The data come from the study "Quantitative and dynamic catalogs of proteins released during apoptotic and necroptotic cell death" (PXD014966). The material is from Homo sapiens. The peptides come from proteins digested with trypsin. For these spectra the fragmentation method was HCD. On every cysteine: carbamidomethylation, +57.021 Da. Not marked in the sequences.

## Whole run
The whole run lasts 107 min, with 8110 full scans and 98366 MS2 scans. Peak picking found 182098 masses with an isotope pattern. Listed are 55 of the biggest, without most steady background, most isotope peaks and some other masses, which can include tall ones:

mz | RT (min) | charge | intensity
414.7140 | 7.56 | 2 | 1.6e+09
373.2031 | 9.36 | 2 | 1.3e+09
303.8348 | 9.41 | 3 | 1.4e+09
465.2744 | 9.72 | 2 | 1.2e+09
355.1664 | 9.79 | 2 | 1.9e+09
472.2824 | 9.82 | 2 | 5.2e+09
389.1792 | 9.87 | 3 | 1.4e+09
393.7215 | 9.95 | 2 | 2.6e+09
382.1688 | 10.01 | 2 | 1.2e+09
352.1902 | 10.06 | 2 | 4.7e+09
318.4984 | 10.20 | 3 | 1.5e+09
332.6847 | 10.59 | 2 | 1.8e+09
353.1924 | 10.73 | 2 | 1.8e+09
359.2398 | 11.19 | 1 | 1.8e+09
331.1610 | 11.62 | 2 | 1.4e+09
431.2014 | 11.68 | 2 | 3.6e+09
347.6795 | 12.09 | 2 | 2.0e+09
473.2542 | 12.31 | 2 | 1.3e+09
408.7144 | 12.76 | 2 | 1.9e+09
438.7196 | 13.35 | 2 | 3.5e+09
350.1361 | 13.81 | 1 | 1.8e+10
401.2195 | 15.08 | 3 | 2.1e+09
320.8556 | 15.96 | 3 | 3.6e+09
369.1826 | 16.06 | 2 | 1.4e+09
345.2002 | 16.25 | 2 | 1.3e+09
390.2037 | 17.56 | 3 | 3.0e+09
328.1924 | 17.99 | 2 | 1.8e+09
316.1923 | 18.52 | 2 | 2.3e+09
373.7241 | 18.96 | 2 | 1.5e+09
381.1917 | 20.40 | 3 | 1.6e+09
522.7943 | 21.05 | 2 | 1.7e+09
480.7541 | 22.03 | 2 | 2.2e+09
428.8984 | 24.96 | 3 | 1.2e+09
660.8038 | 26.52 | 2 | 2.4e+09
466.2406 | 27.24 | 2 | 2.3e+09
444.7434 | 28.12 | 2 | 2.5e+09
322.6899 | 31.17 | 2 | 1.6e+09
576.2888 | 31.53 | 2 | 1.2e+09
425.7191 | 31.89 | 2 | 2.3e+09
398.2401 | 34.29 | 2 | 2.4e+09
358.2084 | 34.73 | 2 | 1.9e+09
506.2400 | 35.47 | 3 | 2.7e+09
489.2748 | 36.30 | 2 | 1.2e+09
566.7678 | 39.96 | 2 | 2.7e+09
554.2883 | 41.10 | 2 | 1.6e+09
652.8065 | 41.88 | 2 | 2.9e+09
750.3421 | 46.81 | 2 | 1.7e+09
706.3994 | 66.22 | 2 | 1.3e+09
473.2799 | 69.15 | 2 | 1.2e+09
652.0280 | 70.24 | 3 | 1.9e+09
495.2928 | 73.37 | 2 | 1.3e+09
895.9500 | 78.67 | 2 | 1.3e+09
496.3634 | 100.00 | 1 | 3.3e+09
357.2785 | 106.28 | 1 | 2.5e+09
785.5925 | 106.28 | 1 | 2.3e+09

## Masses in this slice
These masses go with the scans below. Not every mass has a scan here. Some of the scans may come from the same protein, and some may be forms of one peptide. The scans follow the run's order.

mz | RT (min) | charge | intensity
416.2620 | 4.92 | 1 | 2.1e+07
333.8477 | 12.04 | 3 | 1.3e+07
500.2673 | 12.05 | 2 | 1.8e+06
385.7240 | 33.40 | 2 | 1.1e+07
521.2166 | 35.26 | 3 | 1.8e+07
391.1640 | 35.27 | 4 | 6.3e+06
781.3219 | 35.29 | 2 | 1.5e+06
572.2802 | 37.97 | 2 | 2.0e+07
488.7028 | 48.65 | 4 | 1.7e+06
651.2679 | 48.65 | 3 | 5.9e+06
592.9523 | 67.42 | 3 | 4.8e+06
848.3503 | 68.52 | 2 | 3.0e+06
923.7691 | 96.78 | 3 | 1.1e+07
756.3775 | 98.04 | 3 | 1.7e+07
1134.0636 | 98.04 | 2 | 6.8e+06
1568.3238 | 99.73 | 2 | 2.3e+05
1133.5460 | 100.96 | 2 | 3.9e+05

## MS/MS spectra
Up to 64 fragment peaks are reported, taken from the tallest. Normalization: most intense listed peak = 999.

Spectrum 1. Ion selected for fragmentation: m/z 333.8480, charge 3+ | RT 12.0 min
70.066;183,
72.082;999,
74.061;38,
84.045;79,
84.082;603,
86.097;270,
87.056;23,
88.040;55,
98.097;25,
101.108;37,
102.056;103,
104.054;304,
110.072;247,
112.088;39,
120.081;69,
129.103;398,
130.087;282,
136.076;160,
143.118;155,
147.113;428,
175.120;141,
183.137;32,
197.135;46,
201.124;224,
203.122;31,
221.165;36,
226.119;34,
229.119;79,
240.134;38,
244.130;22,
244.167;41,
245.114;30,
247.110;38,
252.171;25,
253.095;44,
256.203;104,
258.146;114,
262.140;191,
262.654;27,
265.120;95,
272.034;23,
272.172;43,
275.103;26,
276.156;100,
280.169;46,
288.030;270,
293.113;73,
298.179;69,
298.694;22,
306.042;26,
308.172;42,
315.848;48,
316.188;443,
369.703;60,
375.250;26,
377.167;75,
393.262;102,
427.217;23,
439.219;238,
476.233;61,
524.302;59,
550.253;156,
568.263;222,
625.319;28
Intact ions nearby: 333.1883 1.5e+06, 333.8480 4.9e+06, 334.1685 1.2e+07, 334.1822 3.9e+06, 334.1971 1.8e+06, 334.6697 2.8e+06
Peak identities: y1 (147.11); y1++ (74.06); y2 (262.14); y3 (377.17); y4 (476.23); b2 (256.20); b3 (393.26); b3++ (197.14); b4 (524.30); b4++ (262.65); b6++ (369.70); b7++ (427.22); y1-H2O (129.10); y1-NH3 (130.09); y2-H2O (244.13); y2-NH3 (245.11); b3-H2O (375.25); imm V (72.08); imm K-NH3 (84.08); imm L/I (86.10); imm D (88.04); imm K (101.11); imm M (104.05); imm H (110.07)
Assignment: LK[Methyl]HMVDDK
Match confidence: 0.85
Other candidates: none in contention
From: DNA-directed RNA polymerase II subunit RPB2 (POLR2B, P30876)

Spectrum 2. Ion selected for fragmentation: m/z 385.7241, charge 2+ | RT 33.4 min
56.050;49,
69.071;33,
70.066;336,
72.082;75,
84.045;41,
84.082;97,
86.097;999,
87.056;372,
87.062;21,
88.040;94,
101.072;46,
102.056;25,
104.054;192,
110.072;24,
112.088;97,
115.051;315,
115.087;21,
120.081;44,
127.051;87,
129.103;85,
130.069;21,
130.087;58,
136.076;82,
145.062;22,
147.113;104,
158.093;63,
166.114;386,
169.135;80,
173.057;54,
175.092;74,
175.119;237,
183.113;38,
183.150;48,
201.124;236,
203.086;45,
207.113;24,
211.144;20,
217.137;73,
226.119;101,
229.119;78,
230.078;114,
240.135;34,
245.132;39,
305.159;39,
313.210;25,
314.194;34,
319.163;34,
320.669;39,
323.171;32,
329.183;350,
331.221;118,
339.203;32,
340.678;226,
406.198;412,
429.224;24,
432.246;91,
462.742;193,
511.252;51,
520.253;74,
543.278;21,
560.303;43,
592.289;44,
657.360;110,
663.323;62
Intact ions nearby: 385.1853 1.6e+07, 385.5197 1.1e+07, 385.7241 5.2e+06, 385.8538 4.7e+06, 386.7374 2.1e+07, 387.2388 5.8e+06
Peak identities: y1 (147.11); y3 (319.16); y4 (432.25); y5 (560.30); y6 (657.36); y6++ (329.18); b2 (211.14); b3 (339.20); y1-H2O (129.10); y1-NH3 (130.09); y5-NH3 (543.28); y6-NH3++ (320.67); a2 (183.15); int. PQIGD (511.25); imm P (70.07); imm Q-NH3 (84.05); imm K-NH3 (84.08); imm L/I (86.10); imm D (88.04); imm Q (101.07)
Assignment: IPQIGDK
Match confidence: 0.98
Other candidates: none in contention
From: DNA-directed RNA polymerase II subunit RPB2 (POLR2B, P30876)

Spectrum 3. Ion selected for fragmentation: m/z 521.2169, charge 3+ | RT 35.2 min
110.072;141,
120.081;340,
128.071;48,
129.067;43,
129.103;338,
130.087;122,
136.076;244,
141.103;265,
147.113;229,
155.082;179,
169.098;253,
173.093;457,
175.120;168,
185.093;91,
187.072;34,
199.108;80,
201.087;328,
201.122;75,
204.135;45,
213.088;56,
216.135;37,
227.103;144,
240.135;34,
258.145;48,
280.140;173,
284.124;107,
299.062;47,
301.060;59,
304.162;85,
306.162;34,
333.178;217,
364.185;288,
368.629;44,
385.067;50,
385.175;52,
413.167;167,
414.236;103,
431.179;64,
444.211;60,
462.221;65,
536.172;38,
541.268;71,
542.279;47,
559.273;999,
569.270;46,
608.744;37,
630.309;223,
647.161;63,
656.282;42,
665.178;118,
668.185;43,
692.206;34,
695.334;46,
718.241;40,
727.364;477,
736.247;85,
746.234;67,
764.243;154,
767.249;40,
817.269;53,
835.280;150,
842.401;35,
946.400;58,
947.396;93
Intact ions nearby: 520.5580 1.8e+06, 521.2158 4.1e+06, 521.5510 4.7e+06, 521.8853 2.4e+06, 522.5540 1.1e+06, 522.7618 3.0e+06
Peak identities: y1 (147.11); y3 (333.18); y4 (462.22); y5 (559.27); y5++ (280.14); y6 (630.31); y7 (727.36); y7++ (364.19); b7 (665.18); b8 (764.24); b9 (835.28); y1-H2O (129.10); y1-NH3 (130.09); y2-H2O (258.15); y4-H2O (444.21); y5-H2O (541.27); b7-H2O (647.16); b8-H2O (746.23); b9-H2O (817.27); a8 (736.25); int. AG (129.07); int. AP-CO (141.10); int. GP (155.08); int. AP (169.10); int. EG (187.07); int. PE-CO (199.11); int. PE (227.10); int. APA (240.14); int. GPE (284.12); int. PEGE (413.17)
Assignment: AEAGPEGVAPAPEGEK and an iron(III) ion in place of three protons (+52.911 Da), position not fixed by the fragments
Match confidence: 0.90
Other candidates: none in contention
From: Hypoxia up-regulated protein 1 (HYOU1, Q9Y4L1)

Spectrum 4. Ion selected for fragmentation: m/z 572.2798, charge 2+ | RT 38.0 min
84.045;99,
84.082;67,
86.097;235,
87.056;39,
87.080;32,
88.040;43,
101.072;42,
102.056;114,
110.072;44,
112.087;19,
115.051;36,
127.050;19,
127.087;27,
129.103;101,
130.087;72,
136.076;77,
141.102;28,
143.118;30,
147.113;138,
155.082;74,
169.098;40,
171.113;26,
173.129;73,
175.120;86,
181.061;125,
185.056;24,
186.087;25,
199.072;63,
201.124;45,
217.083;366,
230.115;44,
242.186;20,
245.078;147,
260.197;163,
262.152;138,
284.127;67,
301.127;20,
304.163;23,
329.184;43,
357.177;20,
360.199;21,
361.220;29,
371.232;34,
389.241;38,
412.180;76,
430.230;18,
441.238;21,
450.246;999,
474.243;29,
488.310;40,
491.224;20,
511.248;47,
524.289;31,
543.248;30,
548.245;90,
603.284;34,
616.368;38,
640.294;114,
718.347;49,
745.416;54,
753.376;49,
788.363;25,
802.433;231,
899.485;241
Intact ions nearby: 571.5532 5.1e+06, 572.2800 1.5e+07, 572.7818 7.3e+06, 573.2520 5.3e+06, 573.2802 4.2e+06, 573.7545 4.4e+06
Peak identities: y1 (147.11); y2 (260.20); y3 (389.24); y4 (488.31); y5 (616.37); y6 (745.42); y7 (802.43); y8 (899.49); y8++ (450.25); b2 (245.08); y1-H2O (129.10); y1-NH3 (130.09); y2-H2O (242.19); y3-H2O (371.23); y8-H2O++ (441.24); a1 (88.04); a2 (217.08); int. PG-CO (127.09); int. PG (155.08); int. EPG (284.13); int. EQV (357.18); int. PGEQVE (640.29); imm E-H2O (84.05); imm K-NH3 (84.08); imm L/I (86.10); imm Q (101.07); imm E (102.06)
Assignment: DEPGEQVELK
Match confidence: 0.99
Other candidates: none in contention
From: Hypoxia up-regulated protein 1 (HYOU1, Q9Y4L1)

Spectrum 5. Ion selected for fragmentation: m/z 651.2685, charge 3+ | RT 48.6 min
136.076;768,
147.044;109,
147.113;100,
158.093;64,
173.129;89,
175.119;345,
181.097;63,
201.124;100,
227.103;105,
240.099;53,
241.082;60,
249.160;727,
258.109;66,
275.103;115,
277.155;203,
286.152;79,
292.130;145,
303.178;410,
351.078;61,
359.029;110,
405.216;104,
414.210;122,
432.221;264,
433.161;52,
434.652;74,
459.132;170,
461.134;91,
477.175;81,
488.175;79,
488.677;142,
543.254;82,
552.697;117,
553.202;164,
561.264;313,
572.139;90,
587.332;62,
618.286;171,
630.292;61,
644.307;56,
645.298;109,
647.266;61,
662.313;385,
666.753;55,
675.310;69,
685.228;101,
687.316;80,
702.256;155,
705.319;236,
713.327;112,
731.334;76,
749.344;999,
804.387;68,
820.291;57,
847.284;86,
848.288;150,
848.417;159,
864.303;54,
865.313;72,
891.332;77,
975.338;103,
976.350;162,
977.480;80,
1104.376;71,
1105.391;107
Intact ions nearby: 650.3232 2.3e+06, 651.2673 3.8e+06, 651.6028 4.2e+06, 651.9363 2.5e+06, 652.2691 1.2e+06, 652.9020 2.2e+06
Peak identities: y1 (175.12); y2 (303.18); y3 (432.22); y4 (561.26); y5 (662.31); y6 (749.34); y7 (848.42); b2 (277.16); b3 (405.22); b6 (847.28); b7 (975.34); b8 (1104.38); y1-NH3 (158.09); y2-NH3 (286.15); y3-H2O (414.21); y4-H2O (543.25); y5-H2O (644.31); y6-H2O (731.33); a2 (249.16); int. QE-H2O (240.10); int. QE (258.11); int. YQ (292.13); imm Y (136.08)
Assignment: LYQPEYQEVSTEEQR with an iron(III) ion in place of three protons (+52.911 Da) (unlocalised)
Match confidence: 0.90
Other candidates: none in contention
From: Hypoxia up-regulated protein 1 (HYOU1, Q9Y4L1)

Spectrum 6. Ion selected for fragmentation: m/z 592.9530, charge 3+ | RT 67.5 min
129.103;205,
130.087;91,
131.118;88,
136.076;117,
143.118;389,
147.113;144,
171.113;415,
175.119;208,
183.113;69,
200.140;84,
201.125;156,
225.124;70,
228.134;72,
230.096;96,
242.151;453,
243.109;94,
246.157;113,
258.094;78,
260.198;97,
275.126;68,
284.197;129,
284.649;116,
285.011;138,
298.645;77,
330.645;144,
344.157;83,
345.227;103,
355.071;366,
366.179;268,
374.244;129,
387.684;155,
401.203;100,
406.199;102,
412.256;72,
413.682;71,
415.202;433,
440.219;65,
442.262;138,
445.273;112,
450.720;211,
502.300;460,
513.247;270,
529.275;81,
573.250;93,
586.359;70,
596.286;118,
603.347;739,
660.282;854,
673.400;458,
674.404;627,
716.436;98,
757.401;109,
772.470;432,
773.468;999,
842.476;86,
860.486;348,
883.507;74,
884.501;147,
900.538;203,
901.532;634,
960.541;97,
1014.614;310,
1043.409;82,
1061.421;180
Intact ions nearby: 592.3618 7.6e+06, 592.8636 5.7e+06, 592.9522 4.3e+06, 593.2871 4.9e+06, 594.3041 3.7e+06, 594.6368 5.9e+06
Peak identities: y1 (147.11); y2 (260.20); y3 (374.24); y5 (502.30); y6 (603.35); y7 (716.44); y9 (860.49); b3 (366.18); b4 (513.25); b5 (660.28); b5++ (330.65); b9 (1061.42); y1-H2O (129.10); y1-NH3 (130.09); y9-H2O (842.48); b5-CH4SO (596.29); b9-H2O (1043.41); a2 (201.13); int. GAN (243.11); int. TGAN (344.16)
Assignment: DIHFM[Oxidation]PCSGLTGANLK
Match confidence: 0.65
Other candidates: DIHFM[Oxidation]PCSGLTGANIK [0.30]
From: Eukaryotic peptide chain release factor GTP-binding subunit ERF3A (GSPT1, P15170) (or a close relative)

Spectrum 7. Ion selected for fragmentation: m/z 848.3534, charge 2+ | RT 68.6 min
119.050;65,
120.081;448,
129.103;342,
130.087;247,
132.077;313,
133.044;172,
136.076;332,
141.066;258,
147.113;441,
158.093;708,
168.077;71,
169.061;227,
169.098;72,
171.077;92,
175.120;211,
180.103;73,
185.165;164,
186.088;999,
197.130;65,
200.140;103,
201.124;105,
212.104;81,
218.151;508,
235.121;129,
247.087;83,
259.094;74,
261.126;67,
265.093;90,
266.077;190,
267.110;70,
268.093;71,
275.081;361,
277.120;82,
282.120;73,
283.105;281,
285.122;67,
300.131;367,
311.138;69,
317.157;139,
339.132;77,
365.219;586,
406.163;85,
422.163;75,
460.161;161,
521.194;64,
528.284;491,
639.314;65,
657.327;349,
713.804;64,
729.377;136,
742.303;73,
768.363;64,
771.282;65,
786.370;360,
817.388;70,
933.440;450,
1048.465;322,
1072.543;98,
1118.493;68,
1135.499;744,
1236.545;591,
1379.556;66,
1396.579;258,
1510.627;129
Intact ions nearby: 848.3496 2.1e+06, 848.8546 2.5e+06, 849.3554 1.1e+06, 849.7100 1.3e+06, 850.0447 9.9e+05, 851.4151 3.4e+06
Peak identities: y1 (147.11); y2 (218.15); y3 (365.22); y4 (528.28); y5 (657.33); y6 (786.37); y7 (933.44); y8 (1048.47); y9 (1135.50); y10 (1236.55); y11 (1396.58); y12 (1510.63); b2 (186.09); b3 (300.13); b4 (460.16); y1-H2O (129.10); y1-NH3 (130.09); y2-H2O (200.14); y2-NH3 (201.12); y5-H2O (639.31); y6-H2O (768.36); y11-NH3 (1379.56); b2-H2O (168.08); b2-NH3 (169.06); b3-H2O (282.12); b3-NH3 (283.11); a2 (158.09); int. NC-CO (247.09); int. EE (259.09); int. NC (275.08); int. FE (277.12); int. YF (311.14); int. FEE (406.16); int. DFEE (521.19); imm F (120.08); imm C(cam) (133.04); imm Y (136.08)
Assignment: NANCTSDFEEYFAK
Match confidence: 0.99
Other candidates: none in contention
From: Zinc finger E-box-binding homeobox 2 (ZEB2, O60315)

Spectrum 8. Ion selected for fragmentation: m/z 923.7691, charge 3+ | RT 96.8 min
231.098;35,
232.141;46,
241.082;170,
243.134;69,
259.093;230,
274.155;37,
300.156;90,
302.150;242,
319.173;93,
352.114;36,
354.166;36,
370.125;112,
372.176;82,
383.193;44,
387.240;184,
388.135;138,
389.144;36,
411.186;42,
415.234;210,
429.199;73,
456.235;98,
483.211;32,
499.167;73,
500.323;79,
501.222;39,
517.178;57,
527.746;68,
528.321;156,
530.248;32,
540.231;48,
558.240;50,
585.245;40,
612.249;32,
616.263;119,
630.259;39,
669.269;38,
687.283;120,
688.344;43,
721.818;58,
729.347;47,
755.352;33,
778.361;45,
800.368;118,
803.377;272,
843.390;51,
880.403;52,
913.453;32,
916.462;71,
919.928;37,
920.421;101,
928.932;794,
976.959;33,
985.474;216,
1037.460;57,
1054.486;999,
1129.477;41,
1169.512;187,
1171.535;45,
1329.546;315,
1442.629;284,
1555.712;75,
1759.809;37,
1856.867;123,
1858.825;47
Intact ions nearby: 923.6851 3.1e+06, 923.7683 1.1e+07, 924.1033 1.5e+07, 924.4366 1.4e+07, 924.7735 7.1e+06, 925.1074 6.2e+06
Peak identities: y2 (232.14); y3 (319.17); y4 (456.24); y5 (616.26); y6 (729.35); y7 (843.39); y9 (1054.49); y9++ (527.75); y10 (1169.51); y11 (1329.55); y12 (1442.63); y12++ (721.82); y13 (1555.71); y13++ (778.36); y15 (1759.81); y15++ (880.40); y16 (1856.87); y16++ (928.93); y17++ (985.47); b3 (300.16); b4 (429.20); b5 (558.24); b6 (687.28); b7 (800.37); b8 (913.45); y3-NH3 (302.15); y9-NH3 (1037.46); y16-H2O++ (919.93); y16-NH3++ (920.42); y17-NH3++ (976.96); b4-H2O (411.19); b5-H2O (540.23); b6-H2O (669.27); a5 (530.25); int. EE-CO (231.10); int. EE-H2O (241.08); int. IE (243.13); int. EE (259.09); int. IEE-H2O (354.17); int. EEE-H2O (370.13); int. IEE (372.18); int. EEE (388.14); int. LPGF (415.23); int. IEEE (501.22); int. EEEE (517.18); int. PGFIL (528.32)
Assignment: GIEEEEILPGFILCDPNNLCHSGR
Match confidence: 0.99
Other candidates: none in contention
From: Eukaryotic peptide chain release factor GTP-binding subunit ERF3A (GSPT1, P15170)

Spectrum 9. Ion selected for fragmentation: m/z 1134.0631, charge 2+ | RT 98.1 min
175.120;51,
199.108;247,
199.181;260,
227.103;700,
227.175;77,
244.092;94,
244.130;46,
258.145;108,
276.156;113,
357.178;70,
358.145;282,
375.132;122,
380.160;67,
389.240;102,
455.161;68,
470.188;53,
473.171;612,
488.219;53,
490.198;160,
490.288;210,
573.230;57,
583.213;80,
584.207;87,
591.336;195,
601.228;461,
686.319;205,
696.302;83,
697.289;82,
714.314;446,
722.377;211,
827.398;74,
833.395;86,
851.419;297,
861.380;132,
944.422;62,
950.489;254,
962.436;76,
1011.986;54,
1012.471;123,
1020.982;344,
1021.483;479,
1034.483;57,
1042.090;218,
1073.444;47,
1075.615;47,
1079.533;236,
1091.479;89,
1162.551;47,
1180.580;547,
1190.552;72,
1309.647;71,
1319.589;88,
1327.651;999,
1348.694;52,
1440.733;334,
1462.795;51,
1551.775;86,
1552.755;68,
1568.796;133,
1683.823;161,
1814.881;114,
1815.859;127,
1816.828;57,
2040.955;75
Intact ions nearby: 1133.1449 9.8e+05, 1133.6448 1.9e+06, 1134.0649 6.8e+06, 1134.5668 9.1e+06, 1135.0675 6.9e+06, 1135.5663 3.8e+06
Peak identities: y2 (276.16); y3 (389.24); y4 (490.29); y5 (591.34); y6 (722.38); y7 (851.42); y8 (950.49); y9 (1079.53); y10 (1180.58); y11 (1327.65); y12 (1440.73); y13 (1568.80); y14 (1683.82); y17 (2040.96); y17++ (1020.98); b2 (227.18); b7 (827.40); y2-H2O (258.15); y11-H2O (1309.65); y13-NH3 (1551.78); y17-H2O++ (1011.99); y17-NH3++ (1012.47); a2 (199.18); int. PE-CO (199.11); int. PE (227.10); int. DQ (244.09); int. DQI (357.18); int. PEM (358.15); int. MDQ (375.13); int. PEMD (473.17); int. MDQI (488.22); int. PEMDQ (601.23); int. PEMDQI (714.31); y17++ isotope (1021.48)
Assignment: LIPEMDQIFTEVEMTTLEK
Match confidence: 0.99
Other candidates: none in contention
From: Hypoxia up-regulated protein 1 (HYOU1, Q9Y4L1)

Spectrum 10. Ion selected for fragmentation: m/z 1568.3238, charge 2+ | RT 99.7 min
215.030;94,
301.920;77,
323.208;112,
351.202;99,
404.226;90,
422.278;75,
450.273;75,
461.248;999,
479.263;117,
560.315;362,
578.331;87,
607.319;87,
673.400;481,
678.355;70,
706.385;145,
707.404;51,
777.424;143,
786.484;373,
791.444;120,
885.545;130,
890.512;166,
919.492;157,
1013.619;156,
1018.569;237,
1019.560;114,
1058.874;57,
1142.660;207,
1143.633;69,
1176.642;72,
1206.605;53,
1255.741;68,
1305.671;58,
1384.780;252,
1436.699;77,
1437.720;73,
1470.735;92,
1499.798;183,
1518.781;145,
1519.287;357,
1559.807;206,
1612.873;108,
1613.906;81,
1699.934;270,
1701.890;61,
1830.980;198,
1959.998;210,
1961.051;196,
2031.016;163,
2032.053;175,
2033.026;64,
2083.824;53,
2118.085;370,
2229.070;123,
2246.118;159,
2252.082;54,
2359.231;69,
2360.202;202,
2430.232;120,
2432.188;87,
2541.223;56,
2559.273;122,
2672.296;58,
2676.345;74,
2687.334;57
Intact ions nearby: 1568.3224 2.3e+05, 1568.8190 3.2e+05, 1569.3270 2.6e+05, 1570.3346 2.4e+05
Peak identities: y4 (404.23); y5 (461.25); y6 (560.32); y7 (673.40); y8 (786.48); y9 (885.55); y10 (1013.62); y11 (1142.66); y12 (1255.74); y13 (1384.78); y14 (1499.80); y15 (1612.87); y16 (1699.93); y17 (1830.98); y18 (1960.00); y19 (2031.02); y20 (2118.09); y21 (2246.12); y22 (2359.23); y23 (2430.23); y29++ (1518.78); b4 (351.20); b5 (450.27); b6 (578.33); b7 (706.39); b8 (777.42); b9 (890.51); b10 (1018.57); b12 (1176.64); b13 (1305.67); b14 (1436.70); y21-NH3 (2229.07); y23-H2O++ (1206.61); b24-NH3 (2559.27); a4 (323.21); a5 (422.28); precursor-NH3++ (1559.81); int. PGPVQ (479.26); int. PGPVQQ (607.32); y29++ isotope (1519.29)
Assignment: VPGPVQQALQSAEMSLDEIEQVILVGGATR
Match confidence: 0.99
Other candidates: none in contention
From: Hypoxia up-regulated protein 1 (HYOU1, Q9Y4L1)

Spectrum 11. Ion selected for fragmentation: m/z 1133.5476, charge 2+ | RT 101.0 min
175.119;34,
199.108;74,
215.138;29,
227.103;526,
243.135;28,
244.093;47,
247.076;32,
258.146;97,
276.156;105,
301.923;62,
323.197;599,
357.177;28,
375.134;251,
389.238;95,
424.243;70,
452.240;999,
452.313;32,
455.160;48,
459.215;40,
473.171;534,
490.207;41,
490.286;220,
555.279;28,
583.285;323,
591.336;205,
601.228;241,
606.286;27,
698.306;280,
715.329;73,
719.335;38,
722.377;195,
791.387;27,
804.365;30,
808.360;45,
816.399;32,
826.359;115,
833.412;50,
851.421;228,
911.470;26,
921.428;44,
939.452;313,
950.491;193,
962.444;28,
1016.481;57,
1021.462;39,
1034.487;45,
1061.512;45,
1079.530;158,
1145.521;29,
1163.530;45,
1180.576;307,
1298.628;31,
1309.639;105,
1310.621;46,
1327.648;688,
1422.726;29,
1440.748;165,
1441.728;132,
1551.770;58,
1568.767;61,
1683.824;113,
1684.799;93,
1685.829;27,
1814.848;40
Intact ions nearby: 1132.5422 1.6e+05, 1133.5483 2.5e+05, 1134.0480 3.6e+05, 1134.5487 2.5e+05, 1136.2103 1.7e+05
Peak identities: nothing assigned
Assignment: not identified

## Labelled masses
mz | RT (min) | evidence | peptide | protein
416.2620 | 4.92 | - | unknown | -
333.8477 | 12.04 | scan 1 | LK[Methyl]HMVDDK | POLR2B
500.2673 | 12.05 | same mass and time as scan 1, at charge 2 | LK[Methyl]HMVDDK | POLR2B
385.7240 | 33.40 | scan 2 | IPQIGDK | POLR2B
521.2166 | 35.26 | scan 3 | AEAGPEGVAPAPEGEK with an iron(III) ion in place of three protons (+52.911 Da); the site is not settled | HYOU1
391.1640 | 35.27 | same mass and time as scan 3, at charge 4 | AEAGPEGVAPAPEGEK plus an iron(III) ion in place of three protons (+52.911 Da), site not determined | HYOU1
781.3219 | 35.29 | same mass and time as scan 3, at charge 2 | AEAGPEGVAPAPEGEK with an iron(III) ion in place of three protons (+52.911 Da) (unlocalised) | HYOU1
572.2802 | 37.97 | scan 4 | DEPGEQVELK | HYOU1
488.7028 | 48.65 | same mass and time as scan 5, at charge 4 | LYQPEYQEVSTEEQR with an iron(III) ion in place of three protons (+52.911 Da) (unlocalised) | HYOU1
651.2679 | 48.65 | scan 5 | LYQPEYQEVSTEEQR with an iron(III) ion in place of three protons (+52.911 Da) (unlocalised) | HYOU1
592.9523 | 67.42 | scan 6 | DIHFM[Oxidation]PCSGLTGANLK (I or L uncertain) | GSPT1 (or a close relative)
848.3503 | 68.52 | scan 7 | NANCTSDFEEYFAK | ZEB2
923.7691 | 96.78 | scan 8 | GIEEEEILPGFILCDPNNLCHSGR | GSPT1
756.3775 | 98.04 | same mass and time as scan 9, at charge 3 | LIPEMDQIFTEVEMTTLEK | HYOU1
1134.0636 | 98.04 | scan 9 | LIPEMDQIFTEVEMTTLEK | HYOU1
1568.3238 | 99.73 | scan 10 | VPGPVQQALQSAEMSLDEIEQVILVGGATR | HYOU1
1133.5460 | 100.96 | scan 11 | unknown | -

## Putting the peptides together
- Scans 1 and 2: 2 peptides of DNA-directed RNA polymerase II subunit RPB2 (POLR2B, P30876). These scans cover residues 928-934 and 1051-1058 of its 1174 residues.
- Scans 3, 4, 5, 9 and 10: 5 peptides of Hypoxia up-regulated protein 1 (HYOU1, Q9Y4L1). These scans cover residues 359-388, 614-623, 670-685, 754-768 and 841-859 of its 999 residues.
- Scans 6 and 8: 2 peptides of Eukaryotic peptide chain release factor GTP-binding subunit ERF3A (GSPT1, P15170). These scans cover residues 255-270 and 368-391 of its 499 residues. 1 of the peptides could also come from a close relative.